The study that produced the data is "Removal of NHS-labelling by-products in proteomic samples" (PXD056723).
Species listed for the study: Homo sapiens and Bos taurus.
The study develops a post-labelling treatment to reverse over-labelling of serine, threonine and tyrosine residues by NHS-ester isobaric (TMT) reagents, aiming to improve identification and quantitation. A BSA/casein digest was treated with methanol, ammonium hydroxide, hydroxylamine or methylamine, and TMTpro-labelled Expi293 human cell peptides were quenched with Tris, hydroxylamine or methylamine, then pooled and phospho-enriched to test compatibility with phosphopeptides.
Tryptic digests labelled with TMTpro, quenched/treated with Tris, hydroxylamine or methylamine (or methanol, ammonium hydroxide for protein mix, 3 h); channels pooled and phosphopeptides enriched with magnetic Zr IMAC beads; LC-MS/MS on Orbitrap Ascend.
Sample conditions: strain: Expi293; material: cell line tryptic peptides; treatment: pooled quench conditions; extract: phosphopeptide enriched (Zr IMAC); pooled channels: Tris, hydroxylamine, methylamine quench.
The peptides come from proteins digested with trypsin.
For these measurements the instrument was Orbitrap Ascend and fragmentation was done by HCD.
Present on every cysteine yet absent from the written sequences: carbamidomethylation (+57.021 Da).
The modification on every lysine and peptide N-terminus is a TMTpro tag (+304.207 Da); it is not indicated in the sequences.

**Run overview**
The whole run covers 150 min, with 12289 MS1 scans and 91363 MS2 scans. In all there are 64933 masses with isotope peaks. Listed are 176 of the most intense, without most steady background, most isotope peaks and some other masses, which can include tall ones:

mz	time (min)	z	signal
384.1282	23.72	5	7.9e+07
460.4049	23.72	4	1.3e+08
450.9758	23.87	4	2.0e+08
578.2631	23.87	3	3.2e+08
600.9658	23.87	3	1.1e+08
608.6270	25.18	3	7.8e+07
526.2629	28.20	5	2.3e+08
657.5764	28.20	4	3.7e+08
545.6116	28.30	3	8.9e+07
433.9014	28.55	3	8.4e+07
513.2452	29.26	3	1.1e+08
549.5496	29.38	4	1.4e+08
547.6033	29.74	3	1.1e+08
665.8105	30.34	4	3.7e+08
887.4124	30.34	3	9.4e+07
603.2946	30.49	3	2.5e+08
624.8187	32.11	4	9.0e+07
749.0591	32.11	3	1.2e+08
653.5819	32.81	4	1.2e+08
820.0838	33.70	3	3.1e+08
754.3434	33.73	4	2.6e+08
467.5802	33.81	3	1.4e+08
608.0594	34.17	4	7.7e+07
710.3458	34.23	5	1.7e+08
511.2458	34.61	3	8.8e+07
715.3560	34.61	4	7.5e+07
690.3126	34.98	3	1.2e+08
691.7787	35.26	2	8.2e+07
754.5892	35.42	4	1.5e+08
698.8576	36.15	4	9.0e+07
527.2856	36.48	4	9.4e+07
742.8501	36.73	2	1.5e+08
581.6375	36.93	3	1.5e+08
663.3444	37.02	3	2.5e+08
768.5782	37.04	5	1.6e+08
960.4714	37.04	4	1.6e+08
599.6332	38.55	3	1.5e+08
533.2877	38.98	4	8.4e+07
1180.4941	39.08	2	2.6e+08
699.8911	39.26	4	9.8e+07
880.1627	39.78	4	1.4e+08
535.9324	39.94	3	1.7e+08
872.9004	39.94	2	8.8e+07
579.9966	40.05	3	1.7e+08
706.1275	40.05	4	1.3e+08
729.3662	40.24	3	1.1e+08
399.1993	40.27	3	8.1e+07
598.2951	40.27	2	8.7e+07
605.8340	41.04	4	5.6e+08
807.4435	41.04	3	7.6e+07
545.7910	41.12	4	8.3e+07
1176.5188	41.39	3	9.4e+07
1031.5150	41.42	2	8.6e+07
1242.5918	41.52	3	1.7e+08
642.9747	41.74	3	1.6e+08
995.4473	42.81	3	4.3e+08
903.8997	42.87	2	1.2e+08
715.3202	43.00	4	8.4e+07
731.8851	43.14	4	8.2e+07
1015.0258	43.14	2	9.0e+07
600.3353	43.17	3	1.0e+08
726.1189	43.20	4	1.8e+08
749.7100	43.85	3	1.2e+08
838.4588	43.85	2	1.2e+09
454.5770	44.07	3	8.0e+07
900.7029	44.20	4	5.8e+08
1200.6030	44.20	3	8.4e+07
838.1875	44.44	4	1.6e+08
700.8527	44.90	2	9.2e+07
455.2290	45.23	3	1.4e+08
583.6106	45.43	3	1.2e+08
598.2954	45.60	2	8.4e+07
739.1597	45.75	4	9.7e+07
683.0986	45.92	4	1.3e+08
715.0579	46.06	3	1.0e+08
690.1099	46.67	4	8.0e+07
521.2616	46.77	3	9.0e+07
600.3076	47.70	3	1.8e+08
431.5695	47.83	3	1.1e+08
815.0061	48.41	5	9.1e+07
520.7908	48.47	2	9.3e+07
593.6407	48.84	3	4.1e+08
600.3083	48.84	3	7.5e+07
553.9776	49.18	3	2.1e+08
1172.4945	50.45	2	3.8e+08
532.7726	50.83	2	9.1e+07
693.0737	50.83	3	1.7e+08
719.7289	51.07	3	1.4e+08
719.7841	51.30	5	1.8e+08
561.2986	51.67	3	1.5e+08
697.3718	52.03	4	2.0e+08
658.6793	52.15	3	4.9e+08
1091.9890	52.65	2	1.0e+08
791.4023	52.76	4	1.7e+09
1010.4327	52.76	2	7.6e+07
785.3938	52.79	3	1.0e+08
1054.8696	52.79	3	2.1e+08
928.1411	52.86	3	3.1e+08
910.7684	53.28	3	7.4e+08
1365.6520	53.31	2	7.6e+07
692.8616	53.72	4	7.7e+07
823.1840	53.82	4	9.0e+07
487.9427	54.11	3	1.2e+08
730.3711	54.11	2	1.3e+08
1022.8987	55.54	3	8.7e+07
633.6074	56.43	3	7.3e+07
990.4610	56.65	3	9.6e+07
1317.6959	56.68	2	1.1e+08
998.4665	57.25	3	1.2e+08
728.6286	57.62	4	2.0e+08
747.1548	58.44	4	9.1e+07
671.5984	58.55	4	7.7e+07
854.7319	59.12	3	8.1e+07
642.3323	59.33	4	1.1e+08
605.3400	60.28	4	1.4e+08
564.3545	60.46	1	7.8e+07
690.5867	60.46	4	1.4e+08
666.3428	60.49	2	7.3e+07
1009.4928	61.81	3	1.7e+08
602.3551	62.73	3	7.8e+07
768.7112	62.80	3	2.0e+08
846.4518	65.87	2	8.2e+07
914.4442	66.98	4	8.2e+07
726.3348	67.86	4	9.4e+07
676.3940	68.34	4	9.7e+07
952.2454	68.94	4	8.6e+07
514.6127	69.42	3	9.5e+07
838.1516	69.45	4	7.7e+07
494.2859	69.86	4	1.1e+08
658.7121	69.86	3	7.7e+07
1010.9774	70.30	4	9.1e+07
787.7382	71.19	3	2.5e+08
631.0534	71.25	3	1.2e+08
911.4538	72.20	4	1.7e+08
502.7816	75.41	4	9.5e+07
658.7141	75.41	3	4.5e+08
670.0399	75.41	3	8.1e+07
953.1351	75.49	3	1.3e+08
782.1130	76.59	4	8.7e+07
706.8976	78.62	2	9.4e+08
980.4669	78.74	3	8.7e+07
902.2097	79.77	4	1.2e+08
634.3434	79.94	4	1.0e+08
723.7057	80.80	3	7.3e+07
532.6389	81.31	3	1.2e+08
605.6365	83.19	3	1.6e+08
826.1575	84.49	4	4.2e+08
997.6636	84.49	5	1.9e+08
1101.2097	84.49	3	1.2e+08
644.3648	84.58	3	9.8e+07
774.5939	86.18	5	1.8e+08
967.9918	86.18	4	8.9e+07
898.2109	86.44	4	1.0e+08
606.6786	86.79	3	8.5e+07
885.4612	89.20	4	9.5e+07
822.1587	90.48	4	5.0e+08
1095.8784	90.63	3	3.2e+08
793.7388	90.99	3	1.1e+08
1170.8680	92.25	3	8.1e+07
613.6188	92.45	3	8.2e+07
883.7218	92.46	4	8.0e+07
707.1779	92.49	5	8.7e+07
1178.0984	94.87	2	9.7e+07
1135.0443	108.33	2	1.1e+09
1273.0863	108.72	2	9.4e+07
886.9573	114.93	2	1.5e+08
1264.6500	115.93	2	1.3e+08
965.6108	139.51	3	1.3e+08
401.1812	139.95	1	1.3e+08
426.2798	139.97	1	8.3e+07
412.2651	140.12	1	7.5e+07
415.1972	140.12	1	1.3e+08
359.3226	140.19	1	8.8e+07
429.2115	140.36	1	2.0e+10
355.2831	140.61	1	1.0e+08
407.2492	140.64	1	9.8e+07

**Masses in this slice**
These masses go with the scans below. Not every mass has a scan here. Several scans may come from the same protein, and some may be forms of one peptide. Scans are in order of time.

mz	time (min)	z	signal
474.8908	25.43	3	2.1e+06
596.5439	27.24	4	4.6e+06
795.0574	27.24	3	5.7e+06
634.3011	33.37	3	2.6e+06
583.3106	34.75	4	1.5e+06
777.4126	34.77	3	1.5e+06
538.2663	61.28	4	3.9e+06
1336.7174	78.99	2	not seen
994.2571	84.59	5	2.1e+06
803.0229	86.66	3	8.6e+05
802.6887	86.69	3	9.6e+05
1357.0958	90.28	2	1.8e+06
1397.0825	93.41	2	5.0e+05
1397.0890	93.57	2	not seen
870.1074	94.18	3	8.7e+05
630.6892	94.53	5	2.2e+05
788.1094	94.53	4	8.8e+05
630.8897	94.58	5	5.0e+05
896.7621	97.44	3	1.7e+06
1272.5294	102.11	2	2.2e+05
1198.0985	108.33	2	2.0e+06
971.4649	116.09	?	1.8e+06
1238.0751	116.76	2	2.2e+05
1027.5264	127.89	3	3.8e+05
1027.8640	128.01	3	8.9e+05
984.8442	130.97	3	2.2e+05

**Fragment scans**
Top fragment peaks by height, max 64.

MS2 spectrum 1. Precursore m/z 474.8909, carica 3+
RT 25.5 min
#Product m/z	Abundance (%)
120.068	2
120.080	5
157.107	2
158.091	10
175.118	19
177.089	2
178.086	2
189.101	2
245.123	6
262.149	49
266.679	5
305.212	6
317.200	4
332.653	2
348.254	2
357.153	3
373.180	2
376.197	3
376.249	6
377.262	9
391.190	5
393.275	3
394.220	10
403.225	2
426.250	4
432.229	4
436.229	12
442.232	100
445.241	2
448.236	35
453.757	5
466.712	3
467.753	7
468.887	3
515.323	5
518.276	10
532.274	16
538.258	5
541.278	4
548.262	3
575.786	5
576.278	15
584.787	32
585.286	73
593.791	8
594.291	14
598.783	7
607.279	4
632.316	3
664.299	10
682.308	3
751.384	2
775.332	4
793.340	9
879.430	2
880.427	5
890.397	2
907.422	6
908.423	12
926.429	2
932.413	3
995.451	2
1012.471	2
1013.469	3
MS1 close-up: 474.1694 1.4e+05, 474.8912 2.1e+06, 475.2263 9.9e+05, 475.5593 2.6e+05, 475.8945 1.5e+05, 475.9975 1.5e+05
Putative peptide: AREGS(ph)FESR, probability 99%
From: 1-phosphatidylinositol 4,5-bisphosphate phosphodiesterase gamma-1 (PLCG1, P19174)
Ions assigned:
y1 175.118
y2 262.149
y3 391.190
y4 538.258
b1 376.249
b2^2 266.679
y1-18 157.107
y1-17 158.091
y2-17 245.123
y3-18 373.180
y5-98 607.279
y6-98 664.299
y6-98^2 332.653
y7-98 793.340
b2-17 515.323
b5-98^2 394.220
b6-98^2 467.753
b7-98^2 532.274
b8-98^2 575.786
a1 348.254
parent-98^3 442.232
parent-18^3 468.887
imm. F 120.080
tag ion 305.212

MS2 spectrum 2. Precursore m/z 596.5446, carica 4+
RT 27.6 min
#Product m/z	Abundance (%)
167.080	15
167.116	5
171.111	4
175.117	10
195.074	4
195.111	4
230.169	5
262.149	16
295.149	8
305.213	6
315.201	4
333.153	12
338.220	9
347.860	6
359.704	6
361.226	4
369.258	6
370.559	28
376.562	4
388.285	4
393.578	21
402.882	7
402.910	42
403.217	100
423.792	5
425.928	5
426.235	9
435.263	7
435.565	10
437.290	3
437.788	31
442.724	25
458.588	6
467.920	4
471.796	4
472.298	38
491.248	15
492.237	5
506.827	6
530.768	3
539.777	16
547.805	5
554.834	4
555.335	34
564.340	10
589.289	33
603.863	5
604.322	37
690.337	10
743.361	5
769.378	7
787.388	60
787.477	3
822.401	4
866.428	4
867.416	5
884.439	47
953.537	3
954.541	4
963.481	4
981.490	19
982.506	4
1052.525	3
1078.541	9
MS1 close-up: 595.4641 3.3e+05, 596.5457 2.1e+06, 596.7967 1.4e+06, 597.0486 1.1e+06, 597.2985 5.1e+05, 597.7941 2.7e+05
Putative peptide: KHS(ph)PS(ph)PPPPTPTESR, probability 99%
From: SWI/SNF complex subunit SMARCC1 (SMARCC1, Q92922)
Ions assigned:
y1 175.117
y2 262.149
y4 492.237
y5 589.289
y5^2 295.149
y6 690.337
y7 787.388
y8 884.439
y8^2 442.724
y9 981.490
y9^2 491.248
y10 1078.541
y10^2 539.777
b1^2 369.258
b2^2 437.788
b3^3 347.860
y7-18 769.378
y8-18 866.428
y8-17 867.416
y9-18 963.481
y10-18^2 530.768
b3-98^2 472.298
b5-98^2 604.322
int(PP-28) 167.116
int(PP) 195.111
tag ion 305.213

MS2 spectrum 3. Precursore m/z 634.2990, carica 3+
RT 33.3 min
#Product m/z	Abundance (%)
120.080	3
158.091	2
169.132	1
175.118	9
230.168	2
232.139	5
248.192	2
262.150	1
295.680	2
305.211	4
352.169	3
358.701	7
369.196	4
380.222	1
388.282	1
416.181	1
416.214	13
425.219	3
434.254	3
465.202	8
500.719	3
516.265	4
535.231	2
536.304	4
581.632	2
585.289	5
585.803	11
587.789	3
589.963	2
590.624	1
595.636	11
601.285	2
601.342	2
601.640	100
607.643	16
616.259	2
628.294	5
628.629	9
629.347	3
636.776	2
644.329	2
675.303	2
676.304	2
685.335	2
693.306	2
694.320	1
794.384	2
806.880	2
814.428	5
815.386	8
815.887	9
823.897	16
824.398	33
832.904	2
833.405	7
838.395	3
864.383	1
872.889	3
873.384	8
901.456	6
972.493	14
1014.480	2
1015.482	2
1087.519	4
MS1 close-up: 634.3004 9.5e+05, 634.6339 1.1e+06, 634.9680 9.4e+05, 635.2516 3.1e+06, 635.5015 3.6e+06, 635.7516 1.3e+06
Putative peptide: ERGS(ph)DASGQLFHGR, probability 99%
From: 1-phosphatidylinositol 4,5-bisphosphate phosphodiesterase gamma-1 (PLCG1, P19174)
Ions assigned:
y1 175.118
y2 232.139
y3 369.196
y4 516.265
y5 629.347
y7 814.428
y8 901.456
y9 972.493
y10 1087.519
b1 434.254
b2^2 295.680
b5^2 465.202
b6^2 500.719
b9^2 636.776
y1-17 158.091
y3-17 352.169
y13-98^2 685.335
b4-98^2 358.701
b5-98^2 416.214
b7-18^2 535.231
b9-98^2 587.789
b10-98^2 644.329
parent-98^3 601.640
parent-18^3 628.294
parent-17^3 628.629
imm. F 120.080
tag ion 305.211

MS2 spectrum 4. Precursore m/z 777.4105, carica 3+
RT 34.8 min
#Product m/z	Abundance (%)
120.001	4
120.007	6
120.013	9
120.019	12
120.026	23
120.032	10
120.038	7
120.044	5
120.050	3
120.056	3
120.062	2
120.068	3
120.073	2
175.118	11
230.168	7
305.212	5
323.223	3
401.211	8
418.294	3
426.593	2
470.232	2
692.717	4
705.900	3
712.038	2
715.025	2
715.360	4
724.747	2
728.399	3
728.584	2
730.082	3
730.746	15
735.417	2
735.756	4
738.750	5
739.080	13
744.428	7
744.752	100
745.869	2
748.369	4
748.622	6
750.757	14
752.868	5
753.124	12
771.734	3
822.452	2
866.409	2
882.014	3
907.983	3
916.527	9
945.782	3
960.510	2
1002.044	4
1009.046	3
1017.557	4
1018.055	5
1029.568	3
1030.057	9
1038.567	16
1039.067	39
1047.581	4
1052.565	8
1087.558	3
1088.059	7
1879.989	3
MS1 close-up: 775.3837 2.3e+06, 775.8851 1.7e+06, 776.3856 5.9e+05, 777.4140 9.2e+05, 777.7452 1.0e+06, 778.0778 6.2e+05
Putative peptide: ISTKNEEPVRS(ph)PER, probability 90%
From: SWI/SNF complex subunit SMARCC1 (SMARCC1, Q92922)
Ions assigned:
y1 175.118
y3 401.211
b1 418.294
b7^2 705.900
b10^2 882.014
y4-98 470.232
y7-98 822.452
y13-98^2 907.983
b11-98^2 916.527
b13-98^2 1029.568
parent-98^3 744.752
parent-17^3 771.734
tag ion 305.212

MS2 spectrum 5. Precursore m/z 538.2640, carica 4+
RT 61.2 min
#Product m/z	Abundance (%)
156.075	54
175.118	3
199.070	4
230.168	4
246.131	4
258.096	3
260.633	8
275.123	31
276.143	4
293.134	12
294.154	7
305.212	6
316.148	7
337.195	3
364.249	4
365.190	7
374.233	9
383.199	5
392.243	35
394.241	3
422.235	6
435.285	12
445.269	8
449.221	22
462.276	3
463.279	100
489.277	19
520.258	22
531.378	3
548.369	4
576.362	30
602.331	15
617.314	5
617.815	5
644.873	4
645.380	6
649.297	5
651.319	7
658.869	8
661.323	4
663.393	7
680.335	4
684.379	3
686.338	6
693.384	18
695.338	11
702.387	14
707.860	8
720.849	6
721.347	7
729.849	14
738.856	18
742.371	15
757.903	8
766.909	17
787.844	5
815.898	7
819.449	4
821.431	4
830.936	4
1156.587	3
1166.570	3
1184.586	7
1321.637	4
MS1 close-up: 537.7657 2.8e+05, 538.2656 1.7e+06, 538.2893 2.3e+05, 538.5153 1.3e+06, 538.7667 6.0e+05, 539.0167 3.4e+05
Putative peptide: SALSSS(ph)LRDLSEAGVHH, probability 70% / SALSS(ph)SLRDLSEAGVHH, probability 25%
These differ only in where the modification sits.
From: IQ motif and Sec7 domain ArfGEF 1 (IQSEC1, A0AAA9U0D8, Bos taurus)
Ions assigned, taking the likeliest candidate:
y1 156.075
y2 293.134
y4 449.221
y5 520.258
y5^2 260.633
y6 649.297
y11^2 617.314
y14^2 787.844
b1 392.243
b2 463.279
b3 576.362
b4 663.393
b9^2 651.319
b10^2 707.860
b12^2 815.898
y2-18 275.123
y6-18^2 316.148
y13-98^2 695.338
y14-98^2 738.856
b2-18 445.269
b4-18 645.380
b6-98 819.449
b9-98^2 602.331
b10-98^2 658.869
b11-98^2 702.387
b11-18^2 742.371
b12-98^2 766.909
b14-98^2 830.936
a1 364.249
a2 435.285
a3 548.369
int(GVH) 294.154
int(AGVH) 365.190
tag ion 305.212
y11^2+i 617.815

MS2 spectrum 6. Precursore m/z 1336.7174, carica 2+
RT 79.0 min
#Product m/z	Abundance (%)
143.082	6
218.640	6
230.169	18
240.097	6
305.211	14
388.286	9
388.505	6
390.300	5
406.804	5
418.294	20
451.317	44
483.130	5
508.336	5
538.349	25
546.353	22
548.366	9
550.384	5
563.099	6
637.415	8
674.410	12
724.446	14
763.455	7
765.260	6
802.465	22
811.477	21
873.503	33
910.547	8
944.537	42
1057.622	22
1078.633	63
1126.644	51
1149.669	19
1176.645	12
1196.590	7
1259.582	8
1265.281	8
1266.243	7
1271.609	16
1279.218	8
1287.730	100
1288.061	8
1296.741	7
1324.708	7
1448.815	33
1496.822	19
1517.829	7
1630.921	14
Putative peptide: LQQQAALS(ph)PTTAPAVSSVSK, probability 99%
From: Transcriptional repressor p66-beta (GATAD2B, Q8WXI9)
Ions assigned:
y1 451.317
y2 538.349
y3 637.415
y4 724.446
y5 811.477
y6 910.547
y8 1078.633
y9 1149.669
y12 1448.815
b1 418.294
b2 546.353
b3 674.410
b4 802.465
b5 873.503
b6 944.537
b7 1057.622
y13-98 1517.829
y14-98 1630.921
b8-98 1126.644
b12-98 1496.822
a1 390.300
parent-98^2 1287.730
int(AA) 143.082
tag ion 305.211

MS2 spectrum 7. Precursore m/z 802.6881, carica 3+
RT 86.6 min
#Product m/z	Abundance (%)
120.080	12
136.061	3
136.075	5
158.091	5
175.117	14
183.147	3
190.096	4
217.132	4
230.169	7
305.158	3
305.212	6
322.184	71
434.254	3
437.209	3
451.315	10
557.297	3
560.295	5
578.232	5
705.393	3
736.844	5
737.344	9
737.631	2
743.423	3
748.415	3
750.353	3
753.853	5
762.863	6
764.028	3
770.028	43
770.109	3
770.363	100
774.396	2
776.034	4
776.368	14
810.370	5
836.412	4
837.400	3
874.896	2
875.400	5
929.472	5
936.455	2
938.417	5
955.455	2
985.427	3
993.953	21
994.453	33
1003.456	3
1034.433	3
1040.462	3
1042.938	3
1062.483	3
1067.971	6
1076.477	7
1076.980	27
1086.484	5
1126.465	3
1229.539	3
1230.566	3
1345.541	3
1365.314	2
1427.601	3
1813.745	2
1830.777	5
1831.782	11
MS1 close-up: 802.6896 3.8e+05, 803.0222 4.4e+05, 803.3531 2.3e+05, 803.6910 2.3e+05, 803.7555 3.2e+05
Putative peptide: EGS(ph)FESRYQQPFEDFR, probability 99%
From: 1-phosphatidylinositol 4,5-bisphosphate phosphodiesterase gamma-1 (PLCG1, P19174)
Ions assigned:
y1 175.117
y2 322.184
y3 437.209
y6 810.370
y9 1229.539
y11^2 736.844
y13^2 874.896
b1 434.254
b13^2 985.427
b14^2 1042.938
y1-17 158.091
y2-17 305.158
b3-98 560.295
b14-98^2 993.953
b14-17^2 1034.433
parent-98^3 770.028
imm. F 120.080
imm. Y 136.075
tag ion 305.212
parent-98^3+i 770.363
y13^2+i 875.400
b14-98^2+i 994.453

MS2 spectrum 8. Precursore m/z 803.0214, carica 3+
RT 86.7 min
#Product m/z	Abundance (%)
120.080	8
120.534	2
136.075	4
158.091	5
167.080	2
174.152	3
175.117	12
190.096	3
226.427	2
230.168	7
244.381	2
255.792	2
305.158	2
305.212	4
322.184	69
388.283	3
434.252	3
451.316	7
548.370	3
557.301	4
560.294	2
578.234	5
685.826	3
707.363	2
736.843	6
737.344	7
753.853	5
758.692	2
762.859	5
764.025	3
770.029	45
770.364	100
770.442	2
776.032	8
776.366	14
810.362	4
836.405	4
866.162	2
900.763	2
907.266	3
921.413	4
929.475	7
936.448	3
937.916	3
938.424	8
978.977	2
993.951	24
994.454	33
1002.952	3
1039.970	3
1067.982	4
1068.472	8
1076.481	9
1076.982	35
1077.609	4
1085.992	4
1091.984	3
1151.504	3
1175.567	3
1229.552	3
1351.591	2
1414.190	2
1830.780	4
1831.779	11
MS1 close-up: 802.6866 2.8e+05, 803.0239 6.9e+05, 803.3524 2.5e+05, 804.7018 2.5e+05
Putative peptide: EGS(ph)FESRYQQPFEDFR at M+1, probability 98%
From: 1-phosphatidylinositol 4,5-bisphosphate phosphodiesterase gamma-1 (PLCG1, P19174)
Ions assigned:
y1 175.117
y2 322.184
y6 810.362
y7 938.424
y9 1229.552
y11^2 736.843
b1 434.252
y1-17 158.091
y2-17 305.158
y15-98^2 937.916
b3-98 560.294
b4-98 707.363
b5-98 836.405
b9-98^2 685.826
b13-98^2 936.448
b14-98^2 993.951
parent-98^3 770.029
imm. F 120.080
imm. Y 136.075
tag ion 305.212
y11^2+i 737.344
parent-98^3+i 770.364
b14-98^2+i 994.454

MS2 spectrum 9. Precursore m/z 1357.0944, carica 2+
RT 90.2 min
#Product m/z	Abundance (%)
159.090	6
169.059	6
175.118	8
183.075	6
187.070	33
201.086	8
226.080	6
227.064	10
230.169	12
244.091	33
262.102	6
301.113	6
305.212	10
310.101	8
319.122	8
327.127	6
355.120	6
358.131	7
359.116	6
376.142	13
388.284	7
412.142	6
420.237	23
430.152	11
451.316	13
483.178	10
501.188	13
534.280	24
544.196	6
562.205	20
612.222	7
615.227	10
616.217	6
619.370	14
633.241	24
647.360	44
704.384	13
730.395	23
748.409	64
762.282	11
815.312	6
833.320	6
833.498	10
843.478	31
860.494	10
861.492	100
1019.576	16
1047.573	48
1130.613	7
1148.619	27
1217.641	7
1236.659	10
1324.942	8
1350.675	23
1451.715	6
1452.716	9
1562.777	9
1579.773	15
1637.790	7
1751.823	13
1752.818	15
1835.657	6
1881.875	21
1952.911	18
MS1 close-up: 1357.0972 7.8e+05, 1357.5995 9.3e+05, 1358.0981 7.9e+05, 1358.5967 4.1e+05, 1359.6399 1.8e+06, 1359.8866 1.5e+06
Putative peptide: DNLTLWTSDTQGDEAEAGEGGEN, probability 99%
From: 14-3-3 protein zeta/delta (YWHAZ, P63104)
Ions assigned:
y2 262.102
y3 319.122
y4 376.142
y6 562.205
y7 633.241
y8 762.282
y9 833.320
b1 420.237
b2 534.280
b3 647.360
b4 748.409
b5 861.492
b6 1047.573
b7 1148.619
b9 1350.675
b10 1451.715
b11 1579.773
b13 1751.823
y2-18 244.091
y3-18 301.113
y4-18 358.131
y4-17 359.116
y6-18 544.196
y7-18 615.227
y7-17 616.217
y9-18 815.312
y18-17 1835.657
b4-18 730.395
b5-18 843.478
b7-18 1130.613
b8-18 1217.641
a3 619.370
a5 833.498
a6 1019.576
int(GE-18) 169.059
int(EA-18) 183.075
int(GE) 187.070
int(EA) 201.086
int(QGDE) 430.152
imm. W 159.090
tag ion 305.212
b10+i 1452.716
b13+i 1752.818

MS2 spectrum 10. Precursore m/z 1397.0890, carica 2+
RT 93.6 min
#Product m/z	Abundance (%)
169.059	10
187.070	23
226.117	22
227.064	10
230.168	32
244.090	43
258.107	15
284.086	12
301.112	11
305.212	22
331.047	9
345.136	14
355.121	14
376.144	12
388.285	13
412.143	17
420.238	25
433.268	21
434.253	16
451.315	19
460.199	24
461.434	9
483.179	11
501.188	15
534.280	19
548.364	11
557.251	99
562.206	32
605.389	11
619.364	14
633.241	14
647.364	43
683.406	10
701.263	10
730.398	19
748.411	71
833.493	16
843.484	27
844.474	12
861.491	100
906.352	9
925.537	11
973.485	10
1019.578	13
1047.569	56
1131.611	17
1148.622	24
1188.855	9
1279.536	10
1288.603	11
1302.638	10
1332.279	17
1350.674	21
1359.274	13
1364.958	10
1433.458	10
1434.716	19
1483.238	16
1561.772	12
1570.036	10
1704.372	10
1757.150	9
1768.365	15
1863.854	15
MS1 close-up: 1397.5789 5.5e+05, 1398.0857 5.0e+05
Relative to scan 9, the neutral mass is about 79.99 Da heavier. Shared peaks include scan 9's b4, b5, b6, b7, b9, y4, y6 and y7.
Putative peptide: DNLTLWTSDT(ph)QGDEAEAGEGGEN, probability 90% / DNLTLWTS(ph)DTQGDEAEAGEGGEN, probability 10%
These differ only in where the modification sits.
From: 14-3-3 protein zeta/delta (YWHAZ, P63104)
Ions assigned, taking the likeliest candidate:
y4 376.144
y6 562.206
y7 633.241
b1 420.238
b2 534.280
b3 647.364
b4 748.411
b5 861.491
b6 1047.569
b7 1148.622
b9 1350.674
y2-18 244.090
y3-18 301.112
b4-18 730.398
b5-18 843.484
b5-17 844.474
b11-98 1561.772
a3 619.364
a5 833.493
a6 1019.578
int(GE-18) 169.059
int(GE) 187.070
int(EAG) 258.107
tag ion 305.212

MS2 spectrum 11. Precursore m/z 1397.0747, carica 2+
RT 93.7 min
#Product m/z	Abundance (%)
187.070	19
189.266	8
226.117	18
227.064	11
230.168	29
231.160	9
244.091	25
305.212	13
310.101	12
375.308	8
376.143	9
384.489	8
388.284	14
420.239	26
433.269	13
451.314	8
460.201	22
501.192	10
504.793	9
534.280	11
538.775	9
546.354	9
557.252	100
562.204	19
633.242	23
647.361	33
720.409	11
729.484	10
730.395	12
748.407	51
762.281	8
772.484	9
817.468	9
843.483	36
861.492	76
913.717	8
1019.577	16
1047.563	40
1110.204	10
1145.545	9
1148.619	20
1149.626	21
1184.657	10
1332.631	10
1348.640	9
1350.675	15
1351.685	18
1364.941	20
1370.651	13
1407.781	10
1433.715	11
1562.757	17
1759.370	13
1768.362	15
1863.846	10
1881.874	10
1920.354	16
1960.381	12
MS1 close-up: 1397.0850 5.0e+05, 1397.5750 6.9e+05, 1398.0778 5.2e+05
The same precursor as scan 10 and at about the same time. Shared peaks include scan 10's b4, b5, b6, b7, b9, y4, y6 and y7.
Putative peptide: DNLTLWTSDT(ph)QGDEAEAGEGGEN, probability 85% / DNLTLWTS(ph)DTQGDEAEAGEGGEN, probability 10%
These differ only in where the modification sits.
From: 14-3-3 protein zeta/delta (YWHAZ, P63104)
Ions assigned, taking the likeliest candidate:
y4 376.143
y6 562.204
y7 633.242
y8 762.281
b1 420.239
b2 534.280
b3 647.361
b4 748.407
b5 861.492
b6 1047.563
b7 1148.619
b9 1350.675
y2-18 244.091
b4-18 730.395
b5-18 843.483
b10-98 1433.715
a6 1019.577
int(GE) 187.070
tag ion 305.212
b7+i 1149.626
b9+i 1351.685

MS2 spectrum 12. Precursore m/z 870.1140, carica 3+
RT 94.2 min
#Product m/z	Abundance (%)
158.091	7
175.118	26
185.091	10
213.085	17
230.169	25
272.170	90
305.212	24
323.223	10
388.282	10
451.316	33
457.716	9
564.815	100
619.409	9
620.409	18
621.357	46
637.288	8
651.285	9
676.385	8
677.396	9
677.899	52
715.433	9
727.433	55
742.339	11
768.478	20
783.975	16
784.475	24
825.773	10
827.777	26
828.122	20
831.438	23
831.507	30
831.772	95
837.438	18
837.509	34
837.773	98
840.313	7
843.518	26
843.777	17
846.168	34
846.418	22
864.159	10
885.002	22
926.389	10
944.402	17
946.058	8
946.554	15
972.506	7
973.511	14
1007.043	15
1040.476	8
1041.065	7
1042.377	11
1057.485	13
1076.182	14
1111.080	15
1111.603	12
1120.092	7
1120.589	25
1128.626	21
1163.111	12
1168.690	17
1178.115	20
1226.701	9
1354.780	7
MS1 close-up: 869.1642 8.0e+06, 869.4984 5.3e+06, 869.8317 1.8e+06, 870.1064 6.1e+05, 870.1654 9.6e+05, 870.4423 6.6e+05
Putative peptide: GRLTPSPDIIVLSDNEASS(ph)PR, probability 80% / GRLTPSPDIIVLSDNEAS(ph)SPR, probability 5%
These differ only in where the modification sits.
From: Transcriptional repressor p66-beta (GATAD2B, Q8WXI9)
Ions assigned, taking the likeliest candidate:
y1 175.118
y2 272.170
y7 840.313
y9 1042.377
b8 1128.626
b8^2 564.815
b9^2 621.357
b10 1354.780
b10^2 677.899
b11^2 727.433
b12^2 783.975
b14^2 885.002
y1-17 158.091
y7-98 742.339
y9-98 944.402
y10-98 1057.485
b4-17 715.433
b8-17 1111.603
b19-98^2 1120.092
tag ion 305.212
b12^2+i 784.475

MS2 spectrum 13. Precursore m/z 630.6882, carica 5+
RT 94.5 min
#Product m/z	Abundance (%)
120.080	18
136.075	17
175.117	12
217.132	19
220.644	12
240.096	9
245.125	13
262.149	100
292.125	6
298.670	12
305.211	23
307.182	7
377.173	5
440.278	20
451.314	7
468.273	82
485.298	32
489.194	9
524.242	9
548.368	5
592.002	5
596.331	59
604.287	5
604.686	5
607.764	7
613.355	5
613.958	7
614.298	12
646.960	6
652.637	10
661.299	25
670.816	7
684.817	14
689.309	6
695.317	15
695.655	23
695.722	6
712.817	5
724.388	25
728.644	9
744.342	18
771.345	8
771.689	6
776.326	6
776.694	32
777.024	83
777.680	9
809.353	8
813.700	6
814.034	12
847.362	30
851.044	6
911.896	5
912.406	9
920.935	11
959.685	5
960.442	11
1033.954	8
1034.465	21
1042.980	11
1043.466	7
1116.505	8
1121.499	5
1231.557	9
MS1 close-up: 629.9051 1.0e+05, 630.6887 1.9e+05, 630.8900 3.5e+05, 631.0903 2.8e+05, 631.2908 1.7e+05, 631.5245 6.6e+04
Putative peptide: YQQPFEDFRIS(ph)QEHLADHFDSR, probability 99%
From: 1-phosphatidylinositol 4,5-bisphosphate phosphodiesterase gamma-1 (PLCG1, P19174)
Ions assigned:
y1 175.117
y2 262.149
y3 377.173
y4 524.242
y5 661.299
y6 776.326
y7 847.362
y8 960.442
y19^3 809.353
b1 468.273
b2 596.331
b3 724.388
y2-17 245.125
a1 440.278
int(PFED) 489.194
imm. F 120.080
imm. Y 136.075
tag ion 305.211

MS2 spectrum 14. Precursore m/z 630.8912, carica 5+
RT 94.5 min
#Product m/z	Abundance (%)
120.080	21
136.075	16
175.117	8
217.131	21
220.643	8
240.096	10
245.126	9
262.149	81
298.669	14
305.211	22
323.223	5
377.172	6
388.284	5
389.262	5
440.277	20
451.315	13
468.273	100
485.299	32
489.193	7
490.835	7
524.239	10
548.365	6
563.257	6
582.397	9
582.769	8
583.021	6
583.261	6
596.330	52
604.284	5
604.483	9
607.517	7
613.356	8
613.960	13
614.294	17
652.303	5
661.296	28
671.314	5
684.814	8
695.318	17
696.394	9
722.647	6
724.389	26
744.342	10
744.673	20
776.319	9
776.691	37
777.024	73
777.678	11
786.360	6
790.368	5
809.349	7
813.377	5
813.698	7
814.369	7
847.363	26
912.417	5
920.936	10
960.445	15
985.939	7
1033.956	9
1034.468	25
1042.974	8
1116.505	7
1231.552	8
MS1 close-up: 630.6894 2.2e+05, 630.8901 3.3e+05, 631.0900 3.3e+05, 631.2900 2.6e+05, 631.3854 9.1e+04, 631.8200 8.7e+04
Putative peptide: YQQPFEDFRIS(ph)QEHLADHFDSR at M+1, probability 90% / YQQPFEDFRIS(ph)Q(deam)EHLADHFDSR, probability 5%
A deamidated peptide is hard to tell from a heavier isotope of the unmodified one.
From: 1-phosphatidylinositol 4,5-bisphosphate phosphodiesterase gamma-1 (PLCG1, P19174)
Ions assigned, taking the likeliest candidate:
y1 175.117
y2 262.149
y3 377.172
y4 524.239
y5 661.296
y6 776.319
y7 847.363
y8 960.445
y19^3 809.349
b1 468.273
b2 596.330
b3 724.389
y2-17 245.126
a1 440.277
a3 696.394
int(PFED) 489.193
imm. F 120.080
imm. Y 136.075
tag ion 305.211

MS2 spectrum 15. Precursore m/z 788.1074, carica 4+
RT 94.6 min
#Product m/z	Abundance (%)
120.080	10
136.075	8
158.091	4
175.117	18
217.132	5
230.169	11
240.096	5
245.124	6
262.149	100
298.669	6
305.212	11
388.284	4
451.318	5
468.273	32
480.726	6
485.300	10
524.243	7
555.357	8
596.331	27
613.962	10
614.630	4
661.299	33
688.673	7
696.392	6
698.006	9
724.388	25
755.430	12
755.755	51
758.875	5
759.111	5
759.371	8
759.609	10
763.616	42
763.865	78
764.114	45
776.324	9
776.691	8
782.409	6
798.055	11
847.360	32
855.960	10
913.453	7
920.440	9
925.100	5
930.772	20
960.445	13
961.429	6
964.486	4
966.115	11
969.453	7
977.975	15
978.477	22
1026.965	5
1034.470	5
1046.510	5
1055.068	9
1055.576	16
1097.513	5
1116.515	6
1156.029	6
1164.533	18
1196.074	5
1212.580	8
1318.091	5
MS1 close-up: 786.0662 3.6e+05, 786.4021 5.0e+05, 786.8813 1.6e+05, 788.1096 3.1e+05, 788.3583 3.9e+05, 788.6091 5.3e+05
Same neutral mass as scan 13, at another charge and at about the same time. Recurring here: that scan's b3, y1, y2, y4, y5, y6, y7 and y8.
Putative peptide: YQQPFEDFRIS(ph)QEHLADHFDSR, probability 99%
From: 1-phosphatidylinositol 4,5-bisphosphate phosphodiesterase gamma-1 (PLCG1, P19174)
Ions assigned:
y1 175.117
y2 262.149
y4 524.243
y5 661.299
y6 776.324
y7 847.360
y8 960.445
y8^2 480.726
y9 1097.513
b1 468.273
b2 596.331
b3 724.388
b7 1212.580
b13^2 1026.965
y1-17 158.091
y2-17 245.124
y15-98^2 920.440
y19-98^2 1164.533
b12-98^2 913.453
b13-98^2 977.975
b14-98^2 1046.510
b17-98^2 1196.074
a3 696.392
parent-98^4 763.616
imm. F 120.080
imm. Y 136.075
tag ion 305.212
parent-98^4+i 763.865
parent-98^4+2i 764.114
b13-98^2+i 978.477

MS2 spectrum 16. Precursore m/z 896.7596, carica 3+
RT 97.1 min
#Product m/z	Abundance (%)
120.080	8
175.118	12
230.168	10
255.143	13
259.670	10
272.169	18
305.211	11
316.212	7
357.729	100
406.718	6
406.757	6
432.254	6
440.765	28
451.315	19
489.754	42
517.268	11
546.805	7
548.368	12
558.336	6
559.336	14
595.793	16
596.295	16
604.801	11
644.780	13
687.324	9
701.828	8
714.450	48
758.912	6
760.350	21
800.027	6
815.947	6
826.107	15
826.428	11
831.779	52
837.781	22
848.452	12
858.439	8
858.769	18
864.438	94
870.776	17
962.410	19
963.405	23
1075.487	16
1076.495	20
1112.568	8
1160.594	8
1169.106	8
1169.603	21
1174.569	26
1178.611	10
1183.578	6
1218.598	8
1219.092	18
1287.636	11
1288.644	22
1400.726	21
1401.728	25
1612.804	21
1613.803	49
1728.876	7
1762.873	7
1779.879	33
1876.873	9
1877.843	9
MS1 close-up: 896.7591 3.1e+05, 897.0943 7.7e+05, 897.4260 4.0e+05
Putative peptide: GRLT(ph)PS(ph)PDIIVLSDNEASSPR, probability 99%
From: Transcriptional repressor p66-beta (GATAD2B, Q8WXI9)
Ions assigned:
y1 175.118
y2 272.169
y5 517.268
y7 760.350
y9 962.410
y10 1075.487
y11 1174.569
y12 1287.636
y13 1400.726
y15 1612.804
y17 1876.873
b2^2 259.670
b3^2 316.212
b4^2 406.718
b6 1076.495
b8^2 644.780
b11 1613.803
y2-17 255.143
b4-98 714.450
b4-98^2 357.729
b6-98^2 489.754
b8-98^2 595.793
tag ion 305.211
b8-98^2+i 596.295
y13+i 1401.728

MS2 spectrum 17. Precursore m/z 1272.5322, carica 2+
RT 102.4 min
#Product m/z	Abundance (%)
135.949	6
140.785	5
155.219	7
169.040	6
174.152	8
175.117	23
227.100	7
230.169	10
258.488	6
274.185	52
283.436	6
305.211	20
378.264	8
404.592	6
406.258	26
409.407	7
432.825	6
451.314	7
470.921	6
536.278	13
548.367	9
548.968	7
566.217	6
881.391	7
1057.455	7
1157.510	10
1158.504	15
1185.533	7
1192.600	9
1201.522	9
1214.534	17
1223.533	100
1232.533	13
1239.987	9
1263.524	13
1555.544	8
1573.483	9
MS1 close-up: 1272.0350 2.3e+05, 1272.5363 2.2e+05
Putative peptide: not identified

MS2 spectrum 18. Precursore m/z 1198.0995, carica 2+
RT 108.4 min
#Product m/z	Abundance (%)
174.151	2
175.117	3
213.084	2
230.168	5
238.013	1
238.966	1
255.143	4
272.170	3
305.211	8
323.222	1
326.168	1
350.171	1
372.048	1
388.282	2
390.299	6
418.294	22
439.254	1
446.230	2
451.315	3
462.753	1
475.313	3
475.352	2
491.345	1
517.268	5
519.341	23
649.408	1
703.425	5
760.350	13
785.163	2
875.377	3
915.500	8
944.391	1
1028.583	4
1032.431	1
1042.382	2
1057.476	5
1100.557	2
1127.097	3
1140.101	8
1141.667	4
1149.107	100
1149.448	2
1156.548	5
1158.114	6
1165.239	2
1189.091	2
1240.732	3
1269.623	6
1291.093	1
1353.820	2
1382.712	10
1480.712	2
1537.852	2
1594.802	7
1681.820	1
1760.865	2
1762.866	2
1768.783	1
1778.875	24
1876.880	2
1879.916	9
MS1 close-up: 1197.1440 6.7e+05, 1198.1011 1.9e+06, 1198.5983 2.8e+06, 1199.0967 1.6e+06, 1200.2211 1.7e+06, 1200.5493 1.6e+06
Relative to scan 16, the neutral mass is about 293.07 Da lighter. Recurring here: that scan's y1, y2, y5 and y7.
Putative peptide: LTPSPDIIVLS(ph)DNEASSPR, probability 99%
From: Transcriptional repressor p66-beta (GATAD2B, Q8WXI9)
Ions assigned:
y1 175.117
y2 272.170
y4 446.230
y5 517.268
y7 760.350
y8 875.377
y9 1042.382
b1 418.294
b2 519.341
b4 703.425
b6 915.500
b7 1028.583
b8 1141.667
b9 1240.732
b10 1353.820
y2-17 255.143
y9-98 944.391
y10-98 1057.476
y11-98 1156.548
y12-98 1269.623
y13-98 1382.712
y15-98 1594.802
y16-98 1681.820
y17-98 1778.875
y18-98 1879.916
b12-98 1537.852
a1 390.299
a2 491.345
parent-98^2 1149.107
parent-18^2 1189.091
int(PD) 213.084
int(PDI) 326.168
int(PDII) 439.254
tag ion 305.211

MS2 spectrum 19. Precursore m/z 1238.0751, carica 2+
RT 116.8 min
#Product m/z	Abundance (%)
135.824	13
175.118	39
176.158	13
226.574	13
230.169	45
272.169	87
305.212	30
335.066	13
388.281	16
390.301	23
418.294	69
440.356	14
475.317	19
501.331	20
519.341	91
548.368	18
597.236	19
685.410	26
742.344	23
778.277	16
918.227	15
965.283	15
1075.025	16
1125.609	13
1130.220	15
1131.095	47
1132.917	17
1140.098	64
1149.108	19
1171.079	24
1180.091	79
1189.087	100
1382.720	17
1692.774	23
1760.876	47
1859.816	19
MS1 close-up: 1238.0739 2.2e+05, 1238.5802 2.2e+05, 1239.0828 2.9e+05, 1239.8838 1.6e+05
Against scan 18, the neutral mass is about 79.95 Da heavier. Shared peaks include that scan's b1, b2, y1 and y2.
Putative peptide: LTPS(ph)PDIIVLSDNEASS(ph)PR, probability 90% / LTPS(ph)PDIIVLSDNEAS(ph)SPR, probability 10%
These differ only in where the modification sits.
From: Transcriptional repressor p66-beta (GATAD2B, Q8WXI9)
Ions assigned, taking the likeliest candidate:
y1 175.118
y2 272.169
y5 597.236
y15 1692.774
b1 418.294
b2 519.341
y7-98 742.344
y13-98 1382.720
b2-18 501.331
b4-98 685.410
a1 390.301
parent-98^2 1189.087
tag ion 305.212

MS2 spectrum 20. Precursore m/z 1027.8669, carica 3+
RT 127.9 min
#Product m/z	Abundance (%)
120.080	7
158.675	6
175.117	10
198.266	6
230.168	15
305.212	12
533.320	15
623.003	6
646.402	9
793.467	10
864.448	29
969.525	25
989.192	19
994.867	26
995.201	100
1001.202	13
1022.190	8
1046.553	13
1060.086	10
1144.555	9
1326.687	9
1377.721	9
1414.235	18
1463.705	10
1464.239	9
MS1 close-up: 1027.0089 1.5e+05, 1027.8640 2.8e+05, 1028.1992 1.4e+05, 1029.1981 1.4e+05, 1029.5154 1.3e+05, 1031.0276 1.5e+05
Putative peptide: IDIFPAKQENGDLS(ph)PFSGTSLR at M+1, probability 70% / IDIFPAKQEN(deam)GDLS(ph)PFSGTSLR, probability 15%
A deamidated peptide is hard to tell from a heavier isotope of the unmodified one.
From: a variant or close relative of 1-phosphatidylinositol 4,5-bisphosphate phosphodiesterase gamma-1 (PLCG1, P19174)
Ions assigned, taking the likeliest candidate:
y1 175.117
y8 864.448
y18^2 1144.555
b2 533.320
b3 646.402
b4 793.467
y10-98 1046.553
parent-98^3 994.867
imm. F 120.080
tag ion 305.212
parent-98^3+i 995.201

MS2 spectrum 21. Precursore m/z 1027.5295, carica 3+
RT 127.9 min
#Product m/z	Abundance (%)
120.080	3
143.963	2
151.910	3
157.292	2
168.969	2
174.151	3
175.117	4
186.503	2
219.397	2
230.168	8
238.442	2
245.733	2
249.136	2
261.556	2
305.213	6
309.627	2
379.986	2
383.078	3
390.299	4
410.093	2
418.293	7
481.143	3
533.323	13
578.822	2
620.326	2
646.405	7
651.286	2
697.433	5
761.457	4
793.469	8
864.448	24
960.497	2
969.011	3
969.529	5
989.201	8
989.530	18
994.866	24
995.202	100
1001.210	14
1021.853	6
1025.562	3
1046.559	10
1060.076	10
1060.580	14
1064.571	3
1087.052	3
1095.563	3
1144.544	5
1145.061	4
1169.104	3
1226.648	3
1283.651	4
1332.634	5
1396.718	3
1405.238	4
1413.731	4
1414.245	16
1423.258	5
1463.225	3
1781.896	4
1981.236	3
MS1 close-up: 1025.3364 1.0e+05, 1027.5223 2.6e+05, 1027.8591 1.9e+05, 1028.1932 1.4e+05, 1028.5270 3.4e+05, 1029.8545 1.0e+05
Putative peptide: IDIFPAKQENGDLS(ph)PFSGTSLR, probability 99%
From: a variant or close relative of 1-phosphatidylinositol 4,5-bisphosphate phosphodiesterase gamma-1 (PLCG1, P19174)
Ions assigned:
y1 175.117
y6 620.326
y8 864.448
y10 1144.544
b1 418.293
b2 533.323
b3 646.405
b4 793.469
b7^2 697.433
b8^2 761.457
b12^2 969.011
b13^2 1025.562
y10-98 1046.559
y13-98 1332.634
y18-98^2 1095.563
y19-98^2 1169.104
b12-17^2 960.497
b14-98^2 1060.076
a1 390.299
parent-98^3 994.866
parent-17^3 1021.853
imm. F 120.080
tag ion 305.213
b14-98^2+i 1060.580

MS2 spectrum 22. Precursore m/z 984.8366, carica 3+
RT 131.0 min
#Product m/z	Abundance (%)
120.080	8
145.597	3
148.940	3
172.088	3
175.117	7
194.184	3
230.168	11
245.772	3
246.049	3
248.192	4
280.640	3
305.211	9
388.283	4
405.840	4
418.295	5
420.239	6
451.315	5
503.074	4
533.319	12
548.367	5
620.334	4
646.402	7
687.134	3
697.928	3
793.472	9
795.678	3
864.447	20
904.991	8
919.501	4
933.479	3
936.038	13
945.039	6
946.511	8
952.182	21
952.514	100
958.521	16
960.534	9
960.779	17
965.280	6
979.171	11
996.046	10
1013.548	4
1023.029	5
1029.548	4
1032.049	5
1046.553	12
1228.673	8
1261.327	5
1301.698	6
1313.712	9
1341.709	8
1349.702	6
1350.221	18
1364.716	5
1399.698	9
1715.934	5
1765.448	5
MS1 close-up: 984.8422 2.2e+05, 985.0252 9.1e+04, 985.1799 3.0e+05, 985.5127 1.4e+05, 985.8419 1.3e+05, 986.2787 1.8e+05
Putative peptide: IDIFPAKENGDLS(ph)PFSGTSLR, probability 90%
From: 1-phosphatidylinositol 4,5-bisphosphate phosphodiesterase gamma-1 (PLCG1, P19174)
Ions assigned:
y1 175.117
y6 620.334
y8 864.447
b1 418.295
b2 533.319
b3 646.402
b4 793.472
b11^2 904.991
y9-98 933.479
y10-98 1046.553
b13-98^2 996.046
parent-98^3 952.182
parent-17^3 979.171
imm. F 120.080
tag ion 305.211

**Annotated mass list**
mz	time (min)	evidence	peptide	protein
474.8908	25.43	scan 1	AREGS(ph)FESR	PLCG1
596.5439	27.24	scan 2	KHS(ph)PS(ph)PPPPTPTESR	SMARCC1
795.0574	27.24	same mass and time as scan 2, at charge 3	KHS(ph)PS(ph)PPPPTPTESR	SMARCC1
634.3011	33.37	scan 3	ERGS(ph)DASGQLFHGR	PLCG1
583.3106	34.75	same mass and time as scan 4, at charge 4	ISTKNEEPVRS(ph)PER	SMARCC1
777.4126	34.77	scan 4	ISTKNEEPVRS(ph)PER	SMARCC1
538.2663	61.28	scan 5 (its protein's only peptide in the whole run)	SALSSS(ph)LRDLSEAGVHH (site uncertain)	IQSEC1 (rests on one peptide)
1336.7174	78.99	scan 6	LQQQAALS(ph)PTTAPAVSSVSK	GATAD2B
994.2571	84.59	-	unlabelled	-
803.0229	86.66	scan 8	EGS(ph)FESRYQQPFEDFR at M+1	PLCG1
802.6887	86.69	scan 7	EGS(ph)FESRYQQPFEDFR	PLCG1
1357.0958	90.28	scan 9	DNLTLWTSDTQGDEAEAGEGGEN	YWHAZ
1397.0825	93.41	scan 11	DNLTLWTSDT(ph)QGDEAEAGEGGEN (site uncertain)	YWHAZ
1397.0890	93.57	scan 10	DNLTLWTSDT(ph)QGDEAEAGEGGEN (site uncertain)	YWHAZ
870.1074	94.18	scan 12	GRLTPSPDIIVLSDNEASS(ph)PR (site uncertain)	GATAD2B
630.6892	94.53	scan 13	YQQPFEDFRIS(ph)QEHLADHFDSR	PLCG1
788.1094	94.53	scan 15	YQQPFEDFRIS(ph)QEHLADHFDSR	PLCG1
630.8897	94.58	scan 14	YQQPFEDFRIS(ph)QEHLADHFDSR at M+1	PLCG1
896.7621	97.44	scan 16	GRLT(ph)PS(ph)PDIIVLSDNEASSPR	GATAD2B
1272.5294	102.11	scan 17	unlabelled	-
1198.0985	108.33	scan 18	LTPSPDIIVLS(ph)DNEASSPR	GATAD2B
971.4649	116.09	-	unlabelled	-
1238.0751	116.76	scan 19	LTPS(ph)PDIIVLSDNEASS(ph)PR (site uncertain)	GATAD2B
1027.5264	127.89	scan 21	IDIFPAKQENGDLS(ph)PFSGTSLR	a variant or close relative of PLCG1
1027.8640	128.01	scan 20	IDIFPAKQENGDLS(ph)PFSGTSLR at M+1 (uncertain)	a variant or close relative of PLCG1
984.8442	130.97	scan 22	IDIFPAKENGDLS(ph)PFSGTSLR	PLCG1

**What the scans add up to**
- Scans 1, 3, 7, 8, 13, 14, 15, 20, 21 and 22: 6 peptides of 1-phosphatidylinositol 4,5-bisphosphate phosphodiesterase gamma-1 (PLCG1, P19174) or of its close relatives.
- Scans 2 and 4: 2 peptides of SWI/SNF complex subunit SMARCC1 (SMARCC1, Q92922). These scans cover residues 300-313 and 326-340 of its 1105 residues.
- Scans 6, 12, 16, 18 and 19: 3 peptides of Transcriptional repressor p66-beta (GATAD2B, Q8WXI9). These scans cover residues 117-137 and 479-498 of its 593 residues.